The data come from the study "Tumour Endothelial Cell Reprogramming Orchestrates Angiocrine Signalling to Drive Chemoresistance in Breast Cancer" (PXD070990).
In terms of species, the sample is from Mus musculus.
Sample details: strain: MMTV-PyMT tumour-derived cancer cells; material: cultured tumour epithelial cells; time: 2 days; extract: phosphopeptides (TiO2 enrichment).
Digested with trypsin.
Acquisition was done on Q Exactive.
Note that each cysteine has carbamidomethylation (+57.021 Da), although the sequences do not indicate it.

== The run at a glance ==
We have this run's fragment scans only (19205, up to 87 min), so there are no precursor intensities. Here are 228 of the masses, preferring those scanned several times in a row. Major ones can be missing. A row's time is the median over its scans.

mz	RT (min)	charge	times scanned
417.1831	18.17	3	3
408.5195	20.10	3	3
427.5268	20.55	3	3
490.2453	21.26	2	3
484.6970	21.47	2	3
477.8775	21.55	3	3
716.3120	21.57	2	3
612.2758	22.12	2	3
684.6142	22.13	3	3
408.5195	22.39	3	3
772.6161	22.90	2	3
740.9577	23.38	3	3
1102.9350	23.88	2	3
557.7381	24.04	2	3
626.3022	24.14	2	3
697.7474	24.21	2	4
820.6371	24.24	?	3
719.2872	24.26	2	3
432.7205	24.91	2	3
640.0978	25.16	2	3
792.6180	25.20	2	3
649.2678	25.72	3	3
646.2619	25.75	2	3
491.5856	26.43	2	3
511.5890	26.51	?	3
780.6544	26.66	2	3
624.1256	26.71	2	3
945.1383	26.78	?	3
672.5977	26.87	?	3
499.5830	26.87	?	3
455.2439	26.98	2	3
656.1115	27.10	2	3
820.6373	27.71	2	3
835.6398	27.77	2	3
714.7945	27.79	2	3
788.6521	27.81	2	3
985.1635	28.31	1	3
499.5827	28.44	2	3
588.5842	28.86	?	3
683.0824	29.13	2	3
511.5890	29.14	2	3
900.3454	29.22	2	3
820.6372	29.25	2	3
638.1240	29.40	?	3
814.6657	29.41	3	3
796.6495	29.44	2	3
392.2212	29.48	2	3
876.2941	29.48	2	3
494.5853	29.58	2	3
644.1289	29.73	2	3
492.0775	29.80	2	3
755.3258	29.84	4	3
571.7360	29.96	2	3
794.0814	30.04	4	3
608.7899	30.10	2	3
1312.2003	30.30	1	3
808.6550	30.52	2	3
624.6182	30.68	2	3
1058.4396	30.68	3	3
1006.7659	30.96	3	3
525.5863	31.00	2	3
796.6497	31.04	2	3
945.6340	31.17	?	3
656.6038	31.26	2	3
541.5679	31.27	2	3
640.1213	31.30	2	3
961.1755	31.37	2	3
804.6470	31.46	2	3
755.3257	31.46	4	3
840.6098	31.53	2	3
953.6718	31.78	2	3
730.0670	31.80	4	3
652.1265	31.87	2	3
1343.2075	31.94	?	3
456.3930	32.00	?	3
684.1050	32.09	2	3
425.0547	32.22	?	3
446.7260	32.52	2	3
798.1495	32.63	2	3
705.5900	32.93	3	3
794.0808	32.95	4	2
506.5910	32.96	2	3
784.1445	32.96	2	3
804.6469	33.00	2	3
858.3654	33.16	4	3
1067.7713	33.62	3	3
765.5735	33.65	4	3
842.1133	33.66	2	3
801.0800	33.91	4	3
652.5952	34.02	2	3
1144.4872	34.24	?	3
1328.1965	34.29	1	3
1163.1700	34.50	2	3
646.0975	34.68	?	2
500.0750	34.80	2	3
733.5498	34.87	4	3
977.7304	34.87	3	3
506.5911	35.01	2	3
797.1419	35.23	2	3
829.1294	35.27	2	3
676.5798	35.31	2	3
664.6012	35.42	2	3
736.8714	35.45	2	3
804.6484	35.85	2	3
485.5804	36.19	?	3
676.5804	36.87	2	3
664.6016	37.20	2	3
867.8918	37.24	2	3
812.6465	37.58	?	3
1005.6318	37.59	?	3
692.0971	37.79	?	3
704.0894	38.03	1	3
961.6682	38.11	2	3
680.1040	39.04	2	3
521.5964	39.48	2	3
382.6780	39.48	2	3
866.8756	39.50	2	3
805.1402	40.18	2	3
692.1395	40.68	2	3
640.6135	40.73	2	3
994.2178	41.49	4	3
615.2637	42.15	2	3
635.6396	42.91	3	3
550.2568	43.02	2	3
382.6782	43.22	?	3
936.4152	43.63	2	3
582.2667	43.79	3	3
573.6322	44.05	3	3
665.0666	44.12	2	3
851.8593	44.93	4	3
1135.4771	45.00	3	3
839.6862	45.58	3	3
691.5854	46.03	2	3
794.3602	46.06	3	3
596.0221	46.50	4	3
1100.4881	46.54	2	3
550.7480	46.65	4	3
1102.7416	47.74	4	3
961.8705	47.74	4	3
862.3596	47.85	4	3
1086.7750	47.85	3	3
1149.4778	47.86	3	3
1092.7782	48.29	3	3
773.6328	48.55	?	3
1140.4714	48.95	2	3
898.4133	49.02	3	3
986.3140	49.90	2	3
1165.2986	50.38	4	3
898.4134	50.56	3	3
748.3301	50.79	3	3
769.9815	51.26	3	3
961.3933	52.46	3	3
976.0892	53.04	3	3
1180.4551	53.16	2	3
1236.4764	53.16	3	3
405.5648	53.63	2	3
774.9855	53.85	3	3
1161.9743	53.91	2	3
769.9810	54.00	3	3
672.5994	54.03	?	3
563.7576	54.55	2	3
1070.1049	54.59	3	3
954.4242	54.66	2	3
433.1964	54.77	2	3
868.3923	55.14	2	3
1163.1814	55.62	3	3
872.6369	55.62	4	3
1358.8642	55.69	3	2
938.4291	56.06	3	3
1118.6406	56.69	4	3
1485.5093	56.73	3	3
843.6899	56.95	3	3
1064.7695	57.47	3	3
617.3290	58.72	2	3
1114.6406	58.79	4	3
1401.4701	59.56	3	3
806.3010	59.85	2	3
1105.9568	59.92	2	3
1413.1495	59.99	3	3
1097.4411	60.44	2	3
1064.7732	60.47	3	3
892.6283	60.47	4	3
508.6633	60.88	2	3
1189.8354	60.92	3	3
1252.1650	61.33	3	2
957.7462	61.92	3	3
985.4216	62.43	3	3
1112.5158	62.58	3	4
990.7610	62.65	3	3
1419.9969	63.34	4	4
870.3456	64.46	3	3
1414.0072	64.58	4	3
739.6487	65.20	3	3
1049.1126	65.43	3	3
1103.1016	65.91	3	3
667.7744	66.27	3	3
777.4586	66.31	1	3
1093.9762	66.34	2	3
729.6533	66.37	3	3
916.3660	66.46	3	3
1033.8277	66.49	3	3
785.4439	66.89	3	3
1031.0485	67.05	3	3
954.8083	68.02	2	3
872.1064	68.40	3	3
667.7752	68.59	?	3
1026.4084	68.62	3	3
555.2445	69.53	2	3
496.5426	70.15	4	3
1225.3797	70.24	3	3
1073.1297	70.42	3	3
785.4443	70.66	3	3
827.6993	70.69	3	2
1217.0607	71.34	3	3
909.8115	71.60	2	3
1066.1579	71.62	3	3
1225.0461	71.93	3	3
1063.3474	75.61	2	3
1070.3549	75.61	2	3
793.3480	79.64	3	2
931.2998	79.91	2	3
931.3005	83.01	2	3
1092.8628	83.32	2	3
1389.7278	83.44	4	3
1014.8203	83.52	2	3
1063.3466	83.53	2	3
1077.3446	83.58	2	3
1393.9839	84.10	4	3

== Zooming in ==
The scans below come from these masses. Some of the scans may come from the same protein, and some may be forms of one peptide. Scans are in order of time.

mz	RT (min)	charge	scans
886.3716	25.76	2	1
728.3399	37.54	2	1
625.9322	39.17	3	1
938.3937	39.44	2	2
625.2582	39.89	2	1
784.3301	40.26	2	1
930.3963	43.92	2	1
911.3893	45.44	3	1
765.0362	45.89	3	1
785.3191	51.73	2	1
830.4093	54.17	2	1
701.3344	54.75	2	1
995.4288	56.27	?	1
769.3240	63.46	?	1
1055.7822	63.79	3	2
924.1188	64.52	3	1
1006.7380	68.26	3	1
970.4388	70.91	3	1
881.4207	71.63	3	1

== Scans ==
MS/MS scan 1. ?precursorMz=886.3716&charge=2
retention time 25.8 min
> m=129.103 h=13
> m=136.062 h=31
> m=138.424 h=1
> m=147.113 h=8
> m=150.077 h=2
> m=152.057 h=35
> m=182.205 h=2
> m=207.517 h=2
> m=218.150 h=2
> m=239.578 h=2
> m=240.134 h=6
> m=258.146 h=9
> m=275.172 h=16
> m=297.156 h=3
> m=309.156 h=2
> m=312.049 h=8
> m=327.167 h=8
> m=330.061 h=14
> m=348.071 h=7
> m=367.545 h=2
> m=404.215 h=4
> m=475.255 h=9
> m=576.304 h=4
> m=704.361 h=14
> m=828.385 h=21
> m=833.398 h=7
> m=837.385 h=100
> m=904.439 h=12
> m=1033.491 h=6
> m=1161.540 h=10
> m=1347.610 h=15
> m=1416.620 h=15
Putative IDs: {"KES[Phospho]GEGAEAEGATAEGAK": 0.99}
Source protein: Myristoylated alanine-rich C-kinase substrate (Marcks, P26645)
Ions assigned: precursor-H3PO4++ = 837.385; y3 = 275.172; y15 = 1347.610; y16-H3PO4 = 1416.620; y8 = 704.361; y1-H2O = 129.103; y10 = 904.439; y13 = 1161.540; y5 = 475.255; b2 = 258.146; b3-H3PO4 = 327.167; y1 = 147.113; y9 = 833.398; b2-H2O = 240.134; y11 = 1033.491; y4 = 404.215; y6 = 576.304; y2 = 218.150

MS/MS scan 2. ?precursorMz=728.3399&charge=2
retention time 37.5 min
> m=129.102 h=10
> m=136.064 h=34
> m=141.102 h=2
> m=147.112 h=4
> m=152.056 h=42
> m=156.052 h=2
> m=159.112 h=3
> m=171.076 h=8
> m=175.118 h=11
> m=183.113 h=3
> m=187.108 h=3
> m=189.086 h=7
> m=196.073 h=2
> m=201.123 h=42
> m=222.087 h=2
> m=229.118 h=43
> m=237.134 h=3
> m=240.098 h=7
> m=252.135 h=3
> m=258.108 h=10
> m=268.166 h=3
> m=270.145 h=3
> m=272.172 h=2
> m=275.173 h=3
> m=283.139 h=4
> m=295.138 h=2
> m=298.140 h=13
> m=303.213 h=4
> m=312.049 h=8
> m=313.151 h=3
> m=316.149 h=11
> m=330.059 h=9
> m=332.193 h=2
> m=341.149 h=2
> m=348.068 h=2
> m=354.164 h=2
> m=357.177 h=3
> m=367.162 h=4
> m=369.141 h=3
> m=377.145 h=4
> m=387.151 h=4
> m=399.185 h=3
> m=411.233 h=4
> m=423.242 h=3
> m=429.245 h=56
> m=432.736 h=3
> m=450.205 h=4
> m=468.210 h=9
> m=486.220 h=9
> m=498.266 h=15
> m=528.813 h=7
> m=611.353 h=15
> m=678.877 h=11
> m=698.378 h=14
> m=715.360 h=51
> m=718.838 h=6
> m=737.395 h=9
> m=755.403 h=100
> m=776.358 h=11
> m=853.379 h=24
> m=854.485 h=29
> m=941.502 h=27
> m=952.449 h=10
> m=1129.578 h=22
Putative IDs: {"VESTSVGSIS[Phospho]PGGAK": 0.99}
Source protein: Band 4.1-like protein 3 (Epb41l3, Q9WV92)
Ions assigned: y9-H3PO4 = 755.403; y5 = 429.245; b2 = 229.118; a2 = 201.123; y11-H3PO4 = 941.502; y9 = 853.379; y13-H3PO4 = 1129.578; y6-H3PO4 = 498.266; y7-H3PO4 = 611.353; y8-H3PO4 = 698.378; b3-H2O = 298.140; b3 = 316.149; y1-H2O = 129.102; y10 = 952.449; y10-NH3++ = 468.210; b5-H2O = 486.220; int(ST-H2O) = 171.076; int(ST) = 189.086; int(PGGA) = 283.139; y1 = 147.112; int(SV-CO) = 159.112; y3 = 275.173; b4-H2O = 399.185; int(SV) = 187.108; y4 = 332.193

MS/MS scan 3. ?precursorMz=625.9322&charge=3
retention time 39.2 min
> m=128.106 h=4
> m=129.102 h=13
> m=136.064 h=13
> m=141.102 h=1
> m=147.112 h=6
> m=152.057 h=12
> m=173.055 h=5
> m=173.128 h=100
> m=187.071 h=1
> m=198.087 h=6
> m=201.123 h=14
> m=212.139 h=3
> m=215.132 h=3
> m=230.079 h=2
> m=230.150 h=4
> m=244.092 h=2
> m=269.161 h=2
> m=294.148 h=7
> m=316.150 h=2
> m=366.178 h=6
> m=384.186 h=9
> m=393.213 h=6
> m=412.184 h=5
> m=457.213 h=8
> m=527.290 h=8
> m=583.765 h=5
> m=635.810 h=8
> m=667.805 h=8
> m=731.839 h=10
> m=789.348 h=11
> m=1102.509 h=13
Putative IDs: {"SLDGAS[Phospho]VSENHEIYM[Oxidation]K": 0.80, "SLDGASVS[Phospho]ENHEIYM[Oxidation]K": 0.10}
The fragments leave the site open.
Source protein: Band 4.1-like protein 3 (Epb41l3, Q9WV92)
Ions assigned for the first candidate: a2 = 173.128; b2 = 201.123; y9-CH4SO = 1102.509; y1-H2O = 129.102; y14-H3PO4++ = 789.348; y13-H3PO4++ = 731.839; y3 = 457.213; y11-H3PO4++ = 667.805; y2 = 294.148; y3-CH4SO = 393.213; y1 = 147.112; int(DG) = 173.055; y9++ = 583.765; y2-CH4SO = 230.150; b3 = 316.150; int(EN) = 244.092

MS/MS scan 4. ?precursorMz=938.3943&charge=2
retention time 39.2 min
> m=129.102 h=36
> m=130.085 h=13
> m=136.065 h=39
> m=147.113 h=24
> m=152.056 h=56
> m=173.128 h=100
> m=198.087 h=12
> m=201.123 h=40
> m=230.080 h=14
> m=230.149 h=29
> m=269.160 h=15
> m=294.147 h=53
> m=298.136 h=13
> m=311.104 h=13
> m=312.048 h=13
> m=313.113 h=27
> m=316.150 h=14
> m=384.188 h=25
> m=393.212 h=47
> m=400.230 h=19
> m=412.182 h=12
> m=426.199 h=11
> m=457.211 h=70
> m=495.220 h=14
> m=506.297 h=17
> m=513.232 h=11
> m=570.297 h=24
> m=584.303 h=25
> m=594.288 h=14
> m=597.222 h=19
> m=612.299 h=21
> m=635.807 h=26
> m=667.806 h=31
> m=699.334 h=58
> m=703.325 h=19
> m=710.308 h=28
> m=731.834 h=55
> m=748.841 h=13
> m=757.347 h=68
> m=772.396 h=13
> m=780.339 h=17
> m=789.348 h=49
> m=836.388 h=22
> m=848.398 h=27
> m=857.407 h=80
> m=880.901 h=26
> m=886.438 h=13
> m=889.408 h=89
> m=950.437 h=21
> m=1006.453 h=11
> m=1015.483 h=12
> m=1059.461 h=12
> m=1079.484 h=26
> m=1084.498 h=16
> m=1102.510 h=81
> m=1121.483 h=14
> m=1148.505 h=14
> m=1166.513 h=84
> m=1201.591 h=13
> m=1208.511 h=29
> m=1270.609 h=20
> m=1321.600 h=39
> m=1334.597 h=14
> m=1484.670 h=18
Putative IDs: {"SLDGAS[Phospho]VSENHEIYM[Oxidation]K": 0.95}
Source protein: Band 4.1-like protein 3 (Epb41l3, Q9WV92)
Ions assigned: a2 = 173.128; precursor-H3PO4++ = 889.408; y9 = 1166.513; y9-CH4SO = 1102.510; y3 = 457.211; y5 = 699.334; y13-H3PO4++ = 731.834; y2 = 294.147; y14-H3PO4++ = 789.348; y3-CH4SO = 393.212; b2 = 201.123; b13-H3PO4 = 1321.600; y1-H2O = 129.102; y11-H3PO4++ = 667.806; b12-H3PO4 = 1208.511; y2-CH4SO = 230.149; y8 = 1079.484; y1 = 147.113; y4 = 570.297; y6 = 836.388; b7-H3PO4 = 612.299; y7 = 950.437; y12-H3PO4++ = 703.325; b14-H3PO4 = 1484.670; y4-CH4SO = 506.297; y11-H3PO4 = 1334.597; b3 = 316.150; y9-H2O = 1148.505; y6-CH4SO = 772.396; b3-H2O = 298.136; y7-CH4SO = 886.438; int(YM[Oxidation]) = 311.104; y1-NH3 = 130.085; y8-CH4SO = 1015.483; b6-H3PO4 = 513.232; b5-H2O = 426.199

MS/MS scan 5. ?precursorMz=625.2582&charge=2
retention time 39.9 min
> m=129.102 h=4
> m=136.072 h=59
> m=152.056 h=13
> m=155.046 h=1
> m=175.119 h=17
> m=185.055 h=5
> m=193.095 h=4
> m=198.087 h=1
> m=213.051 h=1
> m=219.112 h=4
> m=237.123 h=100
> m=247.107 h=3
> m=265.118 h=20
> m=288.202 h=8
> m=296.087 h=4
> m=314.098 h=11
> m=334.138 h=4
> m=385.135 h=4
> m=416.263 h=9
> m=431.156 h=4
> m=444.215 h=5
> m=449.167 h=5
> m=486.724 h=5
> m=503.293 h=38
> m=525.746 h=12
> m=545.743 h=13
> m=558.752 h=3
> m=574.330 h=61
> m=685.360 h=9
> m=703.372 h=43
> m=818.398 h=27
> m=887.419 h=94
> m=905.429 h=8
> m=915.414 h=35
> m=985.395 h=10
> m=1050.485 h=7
Putative IDs: {"TYS[Phospho]DEASQLR": 0.99}
Source protein: Rab11 family-interacting protein 5 (Rab11fip5, Q6ZQ33)
Ions assigned: a2 = 237.123; y8-H3PO4 = 887.419; y5 = 574.330; y6 = 703.372; y4 = 503.293; y7 = 818.398; b2 = 265.118; y1 = 175.119; y9-H3PO4++ = 525.746; y8 = 985.395; y6-H2O = 685.360; y3 = 416.263; y2 = 288.202; y9-H3PO4 = 1050.485; y8-H3PO4++ = 444.215; b4-H3PO4 = 449.167; b3-H3PO4 = 334.138; b2-H2O = 247.107

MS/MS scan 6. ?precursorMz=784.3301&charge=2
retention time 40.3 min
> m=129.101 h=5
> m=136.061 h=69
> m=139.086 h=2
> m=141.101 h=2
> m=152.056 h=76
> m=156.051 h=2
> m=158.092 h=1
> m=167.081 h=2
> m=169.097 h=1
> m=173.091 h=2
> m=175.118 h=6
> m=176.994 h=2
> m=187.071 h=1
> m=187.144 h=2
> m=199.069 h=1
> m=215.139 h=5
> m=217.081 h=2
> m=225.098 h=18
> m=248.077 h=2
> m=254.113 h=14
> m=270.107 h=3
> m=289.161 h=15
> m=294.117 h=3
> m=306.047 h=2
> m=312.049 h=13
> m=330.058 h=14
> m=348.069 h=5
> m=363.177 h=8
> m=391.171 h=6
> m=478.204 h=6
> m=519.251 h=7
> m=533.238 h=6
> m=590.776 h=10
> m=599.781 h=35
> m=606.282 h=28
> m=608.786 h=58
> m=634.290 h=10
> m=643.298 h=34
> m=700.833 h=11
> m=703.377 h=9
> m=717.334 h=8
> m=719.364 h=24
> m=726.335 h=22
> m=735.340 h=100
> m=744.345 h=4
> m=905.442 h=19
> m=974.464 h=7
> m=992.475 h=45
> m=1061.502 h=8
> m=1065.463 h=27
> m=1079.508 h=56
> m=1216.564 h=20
Putative IDs: {"S[Phospho]PSHSSWLSTEGGR": 0.90, "SPS[Phospho]HSSWLSTEGGR": 0.05}
The fragments leave the site open.
Source protein: Rab11 family-interacting protein 5 (Rab11fip5, Q6ZQ33)
Ions assigned for the first candidate: precursor-H3PO4++ = 735.340; y11++ = 608.786; y10 = 1079.508; y9 = 992.475; y11-H2O++ = 599.781; y12-H2O++ = 643.298; y6 = 606.282; y7 = 719.364; y11 = 1216.564; y8 = 905.442; int(SH) = 225.098; y3 = 289.161; b3-H3PO4 = 254.113; y13++ = 700.833; y10-H2O = 1061.502; y5 = 519.251; y9-H2O = 974.464; b4-H3PO4 = 391.171; y1 = 175.118; b5-H3PO4 = 478.204; b2-H3PO4 = 167.081; int(EG) = 187.071; y1-NH3 = 158.092

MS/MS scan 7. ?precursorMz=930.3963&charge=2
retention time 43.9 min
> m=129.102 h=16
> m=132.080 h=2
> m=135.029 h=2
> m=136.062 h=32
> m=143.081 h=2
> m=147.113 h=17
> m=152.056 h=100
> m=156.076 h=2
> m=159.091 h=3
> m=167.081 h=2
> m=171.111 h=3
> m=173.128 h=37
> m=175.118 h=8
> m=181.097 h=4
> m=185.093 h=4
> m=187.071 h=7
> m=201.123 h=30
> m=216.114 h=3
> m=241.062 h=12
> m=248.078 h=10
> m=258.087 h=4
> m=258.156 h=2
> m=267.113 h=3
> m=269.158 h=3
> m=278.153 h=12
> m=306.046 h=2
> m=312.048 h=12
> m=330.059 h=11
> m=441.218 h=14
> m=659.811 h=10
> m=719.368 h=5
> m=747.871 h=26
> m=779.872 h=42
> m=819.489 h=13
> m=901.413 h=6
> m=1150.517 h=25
Compared with scan 4, the neutral mass is about 16.00 Da lighter. Recurring here: scan 4's b2 and y1. Shifted by that mass: scan 4's y2 to 278.153, y3 to 441.218, y9 to 1150.517.
Putative IDs: {"SLDGAS[Phospho]VSENHEIYMK": 0.85}
Source protein: Band 4.1-like protein 3 (Epb41l3, Q9WV92)
Ions assigned: a2 = 173.128; b2 = 201.123; y9 = 1150.517; y1 = 147.113; y1-H2O = 129.102; y3 = 441.218; y2 = 278.153; y11-H3PO4++ = 659.811

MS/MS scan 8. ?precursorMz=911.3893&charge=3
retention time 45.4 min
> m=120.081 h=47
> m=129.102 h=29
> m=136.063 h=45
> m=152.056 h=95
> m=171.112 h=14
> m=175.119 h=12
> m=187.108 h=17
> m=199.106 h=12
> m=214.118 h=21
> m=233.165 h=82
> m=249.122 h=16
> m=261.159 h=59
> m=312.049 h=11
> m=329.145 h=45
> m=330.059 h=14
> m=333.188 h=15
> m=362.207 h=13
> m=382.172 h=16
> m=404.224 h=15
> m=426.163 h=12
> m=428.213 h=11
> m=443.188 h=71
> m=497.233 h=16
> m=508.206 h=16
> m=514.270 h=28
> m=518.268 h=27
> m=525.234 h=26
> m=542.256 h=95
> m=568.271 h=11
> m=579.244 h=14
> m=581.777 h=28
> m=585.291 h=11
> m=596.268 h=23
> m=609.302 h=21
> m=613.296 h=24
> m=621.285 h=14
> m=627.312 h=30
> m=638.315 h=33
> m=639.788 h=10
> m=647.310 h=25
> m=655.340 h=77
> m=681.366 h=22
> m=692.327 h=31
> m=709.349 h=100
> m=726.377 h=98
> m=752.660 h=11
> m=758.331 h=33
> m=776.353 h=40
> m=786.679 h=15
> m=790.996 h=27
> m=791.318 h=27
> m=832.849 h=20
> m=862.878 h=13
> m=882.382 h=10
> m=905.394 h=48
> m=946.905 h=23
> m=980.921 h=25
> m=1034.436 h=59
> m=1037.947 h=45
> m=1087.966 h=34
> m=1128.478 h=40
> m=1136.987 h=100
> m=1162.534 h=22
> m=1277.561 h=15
Putative IDs: {"LFTPTNS[Phospho]QVEEEDKEEEENATGR": 0.99}
Source protein: Rab11 family-interacting protein 5 (Rab11fip5, Q6ZQ33)
Ions assigned: y20-H3PO4++ = 1136.987; a2 = 233.165; y9 = 1034.436; b2 = 261.159; y8 = 905.394; F immonium = 120.081; y18-H3PO4++ = 1037.947; y7 = 776.353; y5 = 518.268; y17-H3PO4++ = 980.921; y6 = 647.310; y10 = 1162.534; y14++ = 832.849; y3 = 333.188; y11 = 1277.561; y4 = 404.224; b3 = 362.207; y1 = 175.119; y15++ = 882.382

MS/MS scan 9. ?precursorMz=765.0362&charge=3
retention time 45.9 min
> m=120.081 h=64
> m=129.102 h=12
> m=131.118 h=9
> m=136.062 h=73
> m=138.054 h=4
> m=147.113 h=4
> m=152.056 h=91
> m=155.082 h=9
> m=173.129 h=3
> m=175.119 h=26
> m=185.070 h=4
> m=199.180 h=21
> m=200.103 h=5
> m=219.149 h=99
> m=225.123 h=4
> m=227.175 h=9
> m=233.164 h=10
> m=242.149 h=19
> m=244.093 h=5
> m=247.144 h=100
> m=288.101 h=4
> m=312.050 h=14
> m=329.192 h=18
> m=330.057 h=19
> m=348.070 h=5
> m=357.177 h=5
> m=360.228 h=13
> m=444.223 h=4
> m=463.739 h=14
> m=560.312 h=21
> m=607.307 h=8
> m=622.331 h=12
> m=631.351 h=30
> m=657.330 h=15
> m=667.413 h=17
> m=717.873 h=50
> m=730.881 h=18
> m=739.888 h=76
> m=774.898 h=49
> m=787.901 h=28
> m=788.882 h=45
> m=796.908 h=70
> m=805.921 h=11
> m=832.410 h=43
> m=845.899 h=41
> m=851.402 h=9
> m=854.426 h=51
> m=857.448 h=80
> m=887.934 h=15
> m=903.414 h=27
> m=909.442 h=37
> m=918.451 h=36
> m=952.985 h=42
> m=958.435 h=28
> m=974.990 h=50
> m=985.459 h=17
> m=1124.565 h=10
Putative IDs: {"VFLQDNPTRPTS[Phospho]PEAGNTLR": 0.98}
Source protein: Anaphase-promoting complex subunit 2 (Anapc2, Q8BZQ7)
Ions assigned: b2 = 247.144; a2 = 219.149; y8 = 857.448; y14-H3PO4++ = 739.888; y15-H3PO4++ = 796.908; F immonium = 120.081; y16-H3PO4++ = 854.426; y18-H3PO4++ = 974.990; y14++ = 788.882; y15++ = 845.899; y17-H3PO4++ = 918.451; y6 = 631.351; y17-H2O++ = 958.435; y16++ = 903.414; y1 = 175.119; y5 = 560.312; int(LQ) = 242.149; y9-H3PO4++ = 463.739; b3 = 360.228; y11-H3PO4 = 1124.565; int(QD) = 244.093; int(LQD) = 357.177

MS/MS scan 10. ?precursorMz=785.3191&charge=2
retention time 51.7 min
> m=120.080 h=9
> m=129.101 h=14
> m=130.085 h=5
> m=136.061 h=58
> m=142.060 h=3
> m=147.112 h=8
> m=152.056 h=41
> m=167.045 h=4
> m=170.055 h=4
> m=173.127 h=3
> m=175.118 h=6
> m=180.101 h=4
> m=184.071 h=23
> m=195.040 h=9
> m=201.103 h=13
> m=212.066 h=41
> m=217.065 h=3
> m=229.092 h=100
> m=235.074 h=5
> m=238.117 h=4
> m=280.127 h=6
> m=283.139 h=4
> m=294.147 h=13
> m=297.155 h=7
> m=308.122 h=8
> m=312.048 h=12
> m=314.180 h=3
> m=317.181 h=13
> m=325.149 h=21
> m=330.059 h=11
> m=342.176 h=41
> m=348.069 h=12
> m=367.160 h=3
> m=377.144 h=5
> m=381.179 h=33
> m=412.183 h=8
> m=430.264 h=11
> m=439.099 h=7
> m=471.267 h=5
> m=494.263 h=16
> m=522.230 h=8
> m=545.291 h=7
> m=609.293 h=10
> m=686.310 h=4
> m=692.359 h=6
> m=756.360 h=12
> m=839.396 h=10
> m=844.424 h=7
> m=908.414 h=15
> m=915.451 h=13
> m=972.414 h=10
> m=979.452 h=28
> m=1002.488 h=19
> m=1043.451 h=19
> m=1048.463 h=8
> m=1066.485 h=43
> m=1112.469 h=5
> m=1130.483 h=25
Putative IDs: {"NNLSAS[Phospho]M[Oxidation]FDLSM[Oxidation]K": 0.99}
Source protein: Rab11 family-interacting protein 5 (Rab11fip5, Q6ZQ33)
Ions assigned: b2 = 229.092; b2-NH3 = 212.066; b3 = 342.176; y3 = 381.179; y10-H3PO4 = 1130.483; b3-NH3 = 325.149; y9-H3PO4 = 1043.451; y4 = 494.263; y1-H2O = 129.101; y2 = 294.147; y3-CH4SO = 317.181; y6 = 756.360; y4-CH4SO = 430.264; y5 = 609.293; y8-H3PO4 = 972.414; y7-CH4SO = 839.396; F immonium = 120.080; y1 = 147.112; y9-H3PO4++ = 522.230; b4-NH3 = 412.183; y5-CH4SO = 545.291; y6-CH4SO = 692.359; int(SM[Oxidation]) = 235.074; y1-NH3 = 130.085; int(SM[Oxidation]-H2O) = 217.065; a3 = 314.180

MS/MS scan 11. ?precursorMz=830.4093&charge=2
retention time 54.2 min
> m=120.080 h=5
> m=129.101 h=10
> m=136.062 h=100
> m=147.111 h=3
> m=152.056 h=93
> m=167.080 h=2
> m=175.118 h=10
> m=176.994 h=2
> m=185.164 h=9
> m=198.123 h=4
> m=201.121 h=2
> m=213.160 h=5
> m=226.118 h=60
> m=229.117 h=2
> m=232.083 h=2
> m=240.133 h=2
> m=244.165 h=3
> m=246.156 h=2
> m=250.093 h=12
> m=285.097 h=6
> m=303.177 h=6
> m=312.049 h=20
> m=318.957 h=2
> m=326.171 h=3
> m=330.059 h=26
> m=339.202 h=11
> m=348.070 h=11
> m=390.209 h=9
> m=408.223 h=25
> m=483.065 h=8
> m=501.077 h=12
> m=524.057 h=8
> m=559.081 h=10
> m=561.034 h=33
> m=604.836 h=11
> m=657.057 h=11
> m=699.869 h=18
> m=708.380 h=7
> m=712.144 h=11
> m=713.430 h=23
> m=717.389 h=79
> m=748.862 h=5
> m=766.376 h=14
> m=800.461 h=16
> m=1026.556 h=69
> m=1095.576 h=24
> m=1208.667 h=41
Putative IDs: {"GAPQLS[Phospho]PESPLLSGAR": 0.99}
Source protein: Max-like protein X (Mlx, O08609)
Ions assigned: y14-H3PO4++ = 717.389; y10 = 1026.556; b3 = 226.118; y12-H3PO4 = 1208.667; y11-H3PO4 = 1095.576; y7 = 713.430; y8 = 800.461; y14++ = 766.376; int(PQL) = 339.202; y12-H3PO4++ = 604.836; y1 = 175.118; y4 = 390.209; y3 = 303.177; a3 = 198.123; y2 = 246.156; int(LS) = 201.121

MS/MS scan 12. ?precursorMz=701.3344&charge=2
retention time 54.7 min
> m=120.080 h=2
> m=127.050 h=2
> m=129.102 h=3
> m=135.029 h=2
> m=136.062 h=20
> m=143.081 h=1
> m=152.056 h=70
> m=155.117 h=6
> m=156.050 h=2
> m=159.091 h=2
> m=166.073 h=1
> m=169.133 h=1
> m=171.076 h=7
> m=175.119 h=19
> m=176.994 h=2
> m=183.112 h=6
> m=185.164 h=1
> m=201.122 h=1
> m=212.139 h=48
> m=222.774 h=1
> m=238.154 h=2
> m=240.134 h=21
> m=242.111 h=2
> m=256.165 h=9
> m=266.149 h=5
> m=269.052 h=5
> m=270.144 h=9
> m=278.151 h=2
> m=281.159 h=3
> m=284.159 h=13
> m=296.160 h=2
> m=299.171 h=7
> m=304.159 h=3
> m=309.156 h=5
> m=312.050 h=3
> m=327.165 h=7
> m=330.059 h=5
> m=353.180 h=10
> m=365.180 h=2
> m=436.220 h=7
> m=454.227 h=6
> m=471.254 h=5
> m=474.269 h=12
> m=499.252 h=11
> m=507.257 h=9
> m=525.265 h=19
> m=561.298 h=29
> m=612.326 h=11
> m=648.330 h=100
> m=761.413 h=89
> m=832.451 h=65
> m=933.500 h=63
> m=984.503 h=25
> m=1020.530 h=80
Putative IDs: {"TS[Phospho]LSTALSSGLER": 0.85, "T[Phospho]SLSTALSSGLER": 0.10}
The fragments leave the site open.
Source protein: Rab11 family-interacting protein 5 (Rab11fip5, Q6ZQ33)
Ions assigned for the first candidate: y6 = 648.330; y7 = 761.413; y10 = 1020.530; y8 = 832.451; y9 = 933.500; y5 = 561.298; y1 = 175.119; b3-H3PO4 = 284.159; y4 = 474.269; b2-H3PO4 = 171.076; int(LS-H2O) = 183.112; b2 = 269.052; y2 = 304.159; int(LS) = 201.122

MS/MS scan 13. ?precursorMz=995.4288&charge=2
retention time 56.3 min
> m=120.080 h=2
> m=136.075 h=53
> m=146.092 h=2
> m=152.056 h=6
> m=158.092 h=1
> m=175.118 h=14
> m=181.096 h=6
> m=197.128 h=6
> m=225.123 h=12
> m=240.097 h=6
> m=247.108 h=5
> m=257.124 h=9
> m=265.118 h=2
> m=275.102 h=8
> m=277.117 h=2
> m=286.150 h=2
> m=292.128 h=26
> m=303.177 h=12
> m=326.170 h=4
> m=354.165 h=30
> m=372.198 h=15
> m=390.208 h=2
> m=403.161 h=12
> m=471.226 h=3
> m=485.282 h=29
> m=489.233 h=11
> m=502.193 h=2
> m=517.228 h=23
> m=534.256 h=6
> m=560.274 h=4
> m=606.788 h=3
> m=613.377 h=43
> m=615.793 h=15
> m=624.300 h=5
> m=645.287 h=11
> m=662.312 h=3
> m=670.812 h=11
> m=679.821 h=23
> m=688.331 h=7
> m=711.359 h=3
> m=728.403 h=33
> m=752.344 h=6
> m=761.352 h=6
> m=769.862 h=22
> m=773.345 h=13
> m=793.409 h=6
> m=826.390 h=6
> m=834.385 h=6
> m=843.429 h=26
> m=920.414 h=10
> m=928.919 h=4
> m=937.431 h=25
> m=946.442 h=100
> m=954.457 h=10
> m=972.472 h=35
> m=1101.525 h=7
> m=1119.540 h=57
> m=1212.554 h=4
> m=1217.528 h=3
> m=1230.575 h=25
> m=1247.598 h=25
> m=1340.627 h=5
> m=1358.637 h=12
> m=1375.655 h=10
Putative IDs: {"[Gln->pyro-Glu]-QLEYQQFEDDKLS[Phospho]QR": 0.99}
Source protein: Band 4.1-like protein 3 (Epb41l3, Q9WV92)
Ions assigned: precursor-H3PO4++ = 946.442; y9-H3PO4 = 1119.540; Y immonium = 136.075; y5-H3PO4 = 613.377; y8-H3PO4 = 972.472; y6-H3PO4 = 728.403; b3 = 354.165; y4-H3PO4 = 485.282; int(YQ) = 292.128; y7-H3PO4 = 843.429; y10-H3PO4 = 1247.598; b4 = 517.228; y12-H3PO4++ = 769.862; y3-H3PO4 = 372.198; y1 = 175.118; b6 = 773.345; y2 = 303.177; b2 = 225.123; b5 = 645.287; a4 = 489.233; y11-H3PO4 = 1375.655; b7 = 920.414; int(QQ) = 257.124; y11-H3PO4++ = 688.331; a2 = 197.128; int(LEYQ) = 534.256; y13-H3PO4++ = 834.385; y10-H3PO4++ = 624.300; y9-H3PO4++ = 560.274; a3 = 326.170; y9 = 1217.528; y5 = 711.359; y2-NH3 = 286.150; int(FE) = 277.117; F immonium = 120.080; y1-NH3 = 158.092

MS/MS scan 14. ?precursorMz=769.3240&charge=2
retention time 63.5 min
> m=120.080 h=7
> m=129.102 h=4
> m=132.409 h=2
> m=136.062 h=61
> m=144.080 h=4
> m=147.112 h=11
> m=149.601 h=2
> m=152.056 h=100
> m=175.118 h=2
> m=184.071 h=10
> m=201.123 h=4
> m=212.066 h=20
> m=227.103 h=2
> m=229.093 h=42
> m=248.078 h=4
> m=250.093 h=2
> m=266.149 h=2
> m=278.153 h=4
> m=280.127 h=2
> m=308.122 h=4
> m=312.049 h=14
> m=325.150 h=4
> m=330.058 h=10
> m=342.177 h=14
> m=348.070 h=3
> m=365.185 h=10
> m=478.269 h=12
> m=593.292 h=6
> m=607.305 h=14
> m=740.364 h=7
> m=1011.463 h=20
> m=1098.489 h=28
Against scan 10, the neutral mass is about 31.99 Da lighter. The peaks in common include scan 10's b2, b3 and y1.
Putative IDs: {"NNLSAS[Phospho]MFDLSMK": 0.95}
Source protein: Rab11 family-interacting protein 5 (Rab11fip5, Q6ZQ33)
Ions assigned: b2 = 229.093; y10-H3PO4 = 1098.489; y9-H3PO4 = 1011.463; b2-NH3 = 212.066; b3 = 342.177; y4 = 478.269; y1 = 147.112; y3 = 365.185; y6 = 740.364; F immonium = 120.080; y5 = 593.292; y1-H2O = 129.102; b3-NH3 = 325.150; y2 = 278.153; int(LS) = 201.123

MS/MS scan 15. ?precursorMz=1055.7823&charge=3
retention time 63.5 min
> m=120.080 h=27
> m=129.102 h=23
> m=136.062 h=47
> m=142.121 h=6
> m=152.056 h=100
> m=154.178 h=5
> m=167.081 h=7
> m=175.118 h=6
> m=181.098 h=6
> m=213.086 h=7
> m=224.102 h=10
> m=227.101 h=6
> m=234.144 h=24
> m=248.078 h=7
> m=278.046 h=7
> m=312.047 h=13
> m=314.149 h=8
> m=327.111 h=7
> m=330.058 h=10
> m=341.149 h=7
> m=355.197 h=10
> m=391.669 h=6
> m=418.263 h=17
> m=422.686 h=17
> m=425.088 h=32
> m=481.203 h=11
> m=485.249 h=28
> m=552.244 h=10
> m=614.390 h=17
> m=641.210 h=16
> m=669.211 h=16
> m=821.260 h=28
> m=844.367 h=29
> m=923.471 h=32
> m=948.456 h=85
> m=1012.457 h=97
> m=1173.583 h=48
Putative IDs: {"AGS[Phospho]PGEAPEKPPFCDFSEGLPAPM[Oxidation]DFYR": 0.45, "AGSPGEAPEKPPFCDFS[Phospho]EGLPAPM[Oxidation]DFYR": 0.15}
The fragments leave the site open.
Source protein: Pleckstrin homology domain-containing family M member 2 (Plekhm2, Q80TQ5), if the peptide is right
Ions assigned for the first candidate: y8 = 1012.457; y8-CH4SO = 948.456; y6 = 844.367; y3 = 485.249; F immonium = 120.080; y6++ = 422.686; b6-H3PO4 = 481.203; int(PEK) = 355.197; b7-H3PO4 = 552.244; y1 = 175.118

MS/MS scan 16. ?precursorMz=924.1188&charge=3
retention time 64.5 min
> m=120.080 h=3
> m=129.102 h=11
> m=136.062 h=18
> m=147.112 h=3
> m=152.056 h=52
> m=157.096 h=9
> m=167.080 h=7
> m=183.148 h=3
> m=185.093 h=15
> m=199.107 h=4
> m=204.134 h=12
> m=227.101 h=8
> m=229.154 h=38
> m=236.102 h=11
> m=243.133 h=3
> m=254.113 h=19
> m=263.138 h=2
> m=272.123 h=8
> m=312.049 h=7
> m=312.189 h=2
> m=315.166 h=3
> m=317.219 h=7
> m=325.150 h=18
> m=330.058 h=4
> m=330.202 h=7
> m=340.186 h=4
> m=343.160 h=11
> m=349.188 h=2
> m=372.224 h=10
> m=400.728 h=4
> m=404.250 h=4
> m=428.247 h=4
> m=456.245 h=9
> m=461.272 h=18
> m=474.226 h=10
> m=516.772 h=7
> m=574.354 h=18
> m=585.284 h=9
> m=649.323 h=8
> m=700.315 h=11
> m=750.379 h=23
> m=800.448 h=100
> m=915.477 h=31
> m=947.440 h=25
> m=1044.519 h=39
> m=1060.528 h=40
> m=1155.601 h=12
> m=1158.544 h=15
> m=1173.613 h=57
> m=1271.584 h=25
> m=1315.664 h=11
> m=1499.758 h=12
Putative IDs: {"KYDLES[Phospho]ASAILPSSALEDPELGSLGK": 0.55, "KYDLESAS[Phospho]AILPSSALEDPELGSLGK": 0.45}
The fragments leave the site open.
Source protein: Rab11 family-interacting protein 5 (Rab11fip5, Q6ZQ33)
Ions assigned for the first candidate: y8 = 800.448; b11-H3PO4 = 1173.613; b10-H3PO4 = 1060.528; y10 = 1044.519; y9 = 915.477; b9-H3PO4 = 947.440; b11 = 1271.584; y15++ = 750.379; int(PSS-H2O) = 254.113; y5 = 461.272; y6 = 574.354; int(PS) = 185.093; y2 = 204.134; y15 = 1499.758; y13 = 1315.664; y1-H2O = 129.102; int(PSSA) = 343.160; b9-H3PO4++ = 474.226; int(PSSALE) = 585.284; int(PS-CO) = 157.096; int(PSSAL) = 456.245; int(PSS) = 272.123; b5 = 649.323; int(PE) = 227.101; int(PS-H2O) = 167.080; y3 = 317.219; int(PEL) = 340.186; int(PE-CO) = 199.107; y4 = 404.250; y8++ = 400.728; int(LE) = 243.133; y1 = 147.112; int(GSLG) = 315.166

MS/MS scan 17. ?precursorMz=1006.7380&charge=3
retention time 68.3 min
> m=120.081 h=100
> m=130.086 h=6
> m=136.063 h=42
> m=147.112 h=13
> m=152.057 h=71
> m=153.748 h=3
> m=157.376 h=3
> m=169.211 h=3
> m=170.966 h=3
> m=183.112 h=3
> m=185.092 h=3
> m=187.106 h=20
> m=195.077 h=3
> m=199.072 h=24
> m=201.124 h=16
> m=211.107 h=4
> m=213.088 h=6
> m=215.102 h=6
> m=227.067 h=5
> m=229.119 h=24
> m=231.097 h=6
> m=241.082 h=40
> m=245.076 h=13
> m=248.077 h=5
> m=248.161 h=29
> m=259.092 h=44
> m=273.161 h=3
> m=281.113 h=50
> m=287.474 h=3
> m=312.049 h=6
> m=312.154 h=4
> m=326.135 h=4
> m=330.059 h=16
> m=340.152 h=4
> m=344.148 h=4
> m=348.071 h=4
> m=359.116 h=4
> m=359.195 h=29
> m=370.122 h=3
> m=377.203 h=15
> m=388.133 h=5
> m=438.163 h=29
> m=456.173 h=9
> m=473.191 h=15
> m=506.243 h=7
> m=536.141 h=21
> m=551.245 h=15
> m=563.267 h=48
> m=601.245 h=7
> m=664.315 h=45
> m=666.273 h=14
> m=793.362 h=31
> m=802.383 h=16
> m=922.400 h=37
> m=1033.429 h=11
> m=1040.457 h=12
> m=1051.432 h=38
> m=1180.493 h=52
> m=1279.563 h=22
Putative IDs: {"EQS[Phospho]ELDQDLEDVEEVEEEETGEETK": 0.99}
Source protein: Nucleosome assembly protein 1-like 1 (Nap1l1, P28656)
Ions assigned: y10 = 1180.493; y5 = 563.267; y6 = 664.315; int(EE) = 259.092; b2-NH3 = 241.082; y9 = 1051.432; y8 = 922.400; y7 = 793.362; y3-H2O = 359.195; y2 = 248.161; int(LD) = 229.119; y11 = 1279.563; b4-H2O = 536.141; int(DV-CO) = 187.106; int(LD-CO) = 201.124; int(DLED) = 473.191; y3 = 377.203; y1 = 147.112; int(ED) = 245.076; b9-H3PO4 = 1040.457; y9-H2O = 1033.429; b4-H3PO4 = 456.173; y4 = 506.243; y1-NH3 = 130.086; int(DV) = 215.102; int(ET) = 231.097; int(ET-H2O) = 213.088; int(EEE) = 388.133; int(ED-H2O) = 227.067; int(EDV-H2O) = 326.135; int(EDV) = 344.148; int(EEE-H2O) = 370.122

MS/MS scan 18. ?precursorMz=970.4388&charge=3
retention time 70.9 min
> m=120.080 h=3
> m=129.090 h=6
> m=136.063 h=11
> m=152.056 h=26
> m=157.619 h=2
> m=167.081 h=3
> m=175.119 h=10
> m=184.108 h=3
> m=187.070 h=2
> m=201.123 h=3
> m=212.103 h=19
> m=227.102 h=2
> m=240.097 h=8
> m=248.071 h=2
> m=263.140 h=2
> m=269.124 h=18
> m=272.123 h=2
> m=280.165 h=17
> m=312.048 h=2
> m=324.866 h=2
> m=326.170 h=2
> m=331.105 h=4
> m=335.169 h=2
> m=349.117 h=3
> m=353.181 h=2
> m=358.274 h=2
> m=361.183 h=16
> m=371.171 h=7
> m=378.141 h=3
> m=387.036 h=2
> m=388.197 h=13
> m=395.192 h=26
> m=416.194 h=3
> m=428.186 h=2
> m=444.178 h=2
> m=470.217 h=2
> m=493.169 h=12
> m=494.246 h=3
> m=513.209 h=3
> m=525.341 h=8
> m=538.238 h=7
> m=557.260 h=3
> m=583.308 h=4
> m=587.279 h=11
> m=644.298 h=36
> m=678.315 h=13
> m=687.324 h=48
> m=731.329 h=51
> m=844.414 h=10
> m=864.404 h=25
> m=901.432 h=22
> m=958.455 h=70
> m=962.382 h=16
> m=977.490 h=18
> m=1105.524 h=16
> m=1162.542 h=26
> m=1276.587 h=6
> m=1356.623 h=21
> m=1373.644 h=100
Putative IDs: {"S[Phospho]PLDPDSGLLSCTLPNGFGGLSGPEGER": 0.99}
Source protein: Sentrin-specific protease 3 (Senp3, Q9EP97)
Ions assigned: y14 = 1373.644; y10 = 958.455; y7 = 731.329; y14++ = 687.324; y6 = 644.298; b4-H3PO4 = 395.192; y12 = 1162.542; b9-H3PO4 = 864.404; y9 = 901.432; y14-NH3 = 1356.623; int(PN) = 212.103; b10-H3PO4 = 977.490; int(PNG) = 269.124; b3-H3PO4 = 280.165; y3 = 361.183; b9 = 962.382; y11 = 1105.524; y14-H2O++ = 678.315; b4 = 493.169; y5 = 587.279; y8 = 844.414; y1 = 175.119; y13 = 1276.587; int(PDSGLL) = 583.308; int(SCT-H2O) = 331.105; b2-H3PO4 = 167.081; int(PN-CO) = 184.108; int(PNGF) = 416.194; F immonium = 120.080; b3 = 378.141; int(LS) = 201.123; int(SCT) = 349.117; int(PLD) = 326.170; int(SC) = 248.071; int(PE) = 227.102; int(EG) = 187.070

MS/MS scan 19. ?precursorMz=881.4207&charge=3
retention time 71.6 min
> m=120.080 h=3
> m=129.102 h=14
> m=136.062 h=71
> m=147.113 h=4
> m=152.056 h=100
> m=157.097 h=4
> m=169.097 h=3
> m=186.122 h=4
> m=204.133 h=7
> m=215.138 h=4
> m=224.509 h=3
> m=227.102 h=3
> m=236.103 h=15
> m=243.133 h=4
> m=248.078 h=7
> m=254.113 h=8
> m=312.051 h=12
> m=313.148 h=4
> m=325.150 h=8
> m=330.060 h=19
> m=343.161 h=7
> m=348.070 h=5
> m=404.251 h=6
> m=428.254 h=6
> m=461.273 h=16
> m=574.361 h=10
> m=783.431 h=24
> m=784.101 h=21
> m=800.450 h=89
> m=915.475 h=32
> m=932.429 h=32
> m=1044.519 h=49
Putative IDs: {"YDLESAS[Phospho]AILPSSALEDPELGSLGK": 0.30, "YDLES[Phospho]ASAILPSSALEDPELGSLGK": 0.30, "YDLESASAILPSS[Phospho]ALEDPELGSLGK": 0.15, "YDLESASAILPS[Phospho]SALEDPELGSLGK": 0.10}
The fragments leave the site open.
Source protein: Rab11 family-interacting protein 5 (Rab11fip5, Q6ZQ33)
Ions assigned for the first candidate: y8 = 800.450; y10 = 1044.519; b9-H3PO4 = 932.429; y9 = 915.475; y8-NH3 = 783.431; y5 = 461.273; y1-H2O = 129.102; y6 = 574.361; int(PSSA) = 343.161; y2 = 204.133; y4 = 404.251; int(LE) = 243.133; int(LE-CO) = 215.138; y1 = 147.113; y2-H2O = 186.122; int(PE) = 227.102

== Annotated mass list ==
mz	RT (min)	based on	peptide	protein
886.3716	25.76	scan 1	KES[Phospho]GEGAEAEGATAEGAK	Marcks
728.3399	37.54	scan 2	VESTSVGSIS[Phospho]PGGAK	Epb41l3
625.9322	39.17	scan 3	SLDGAS[Phospho]VSENHEIYM[Oxidation]K (site uncertain)	Epb41l3
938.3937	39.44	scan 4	SLDGAS[Phospho]VSENHEIYM[Oxidation]K	Epb41l3
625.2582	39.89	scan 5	TYS[Phospho]DEASQLR	Rab11fip5
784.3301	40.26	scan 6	S[Phospho]PSHSSWLSTEGGR (site uncertain)	Rab11fip5
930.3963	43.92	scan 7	SLDGAS[Phospho]VSENHEIYMK	Epb41l3
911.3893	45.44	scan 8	LFTPTNS[Phospho]QVEEEDKEEEENATGR	Rab11fip5
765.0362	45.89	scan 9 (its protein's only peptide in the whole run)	VFLQDNPTRPTS[Phospho]PEAGNTLR	Anapc2 (rests on one peptide)
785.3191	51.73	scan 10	NNLSAS[Phospho]M[Oxidation]FDLSM[Oxidation]K	Rab11fip5
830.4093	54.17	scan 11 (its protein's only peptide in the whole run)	GAPQLS[Phospho]PESPLLSGAR	Mlx (rests on one peptide)
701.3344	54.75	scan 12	TS[Phospho]LSTALSSGLER (site uncertain)	Rab11fip5
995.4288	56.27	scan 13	[Gln->pyro-Glu]-QLEYQQFEDDKLS[Phospho]QR	Epb41l3
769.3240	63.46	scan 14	NNLSAS[Phospho]MFDLSMK	Rab11fip5
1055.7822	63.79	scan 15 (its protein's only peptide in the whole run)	AGS[Phospho]PGEAPEKPPFCDFSEGLPAPM[Oxidation]DFYR (only a guess)	Plekhm2, if the peptide is right (rests on one peptide)
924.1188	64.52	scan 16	KYDLES[Phospho]ASAILPSSALEDPELGSLGK (site uncertain)	Rab11fip5
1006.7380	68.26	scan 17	EQS[Phospho]ELDQDLEDVEEVEEEETGEETK	Nap1l1
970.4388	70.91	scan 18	S[Phospho]PLDPDSGLLSCTLPNGFGGLSGPEGER	Senp3
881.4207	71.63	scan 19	YDLESAS[Phospho]AILPSSALEDPELGSLGK (site uncertain)	Rab11fip5

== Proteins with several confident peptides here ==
- Scans 2, 3, 4, 7 and 13: 3 peptides of Band 4.1-like protein 3 (Epb41l3, Q9WV92). These scans cover residues 84-98, 451-466 and 795-809 of its 929 residues.
- Scans 5, 6, 8, 10, 12, 14, 16 and 19: 7 peptides of Rab11 family-interacting protein 5 (Rab11fip5, Q6ZQ33). These scans cover residues 206-218, 237-262, 313-326, 340-349, 919-941 and 1246-1258 of its 1353 residues.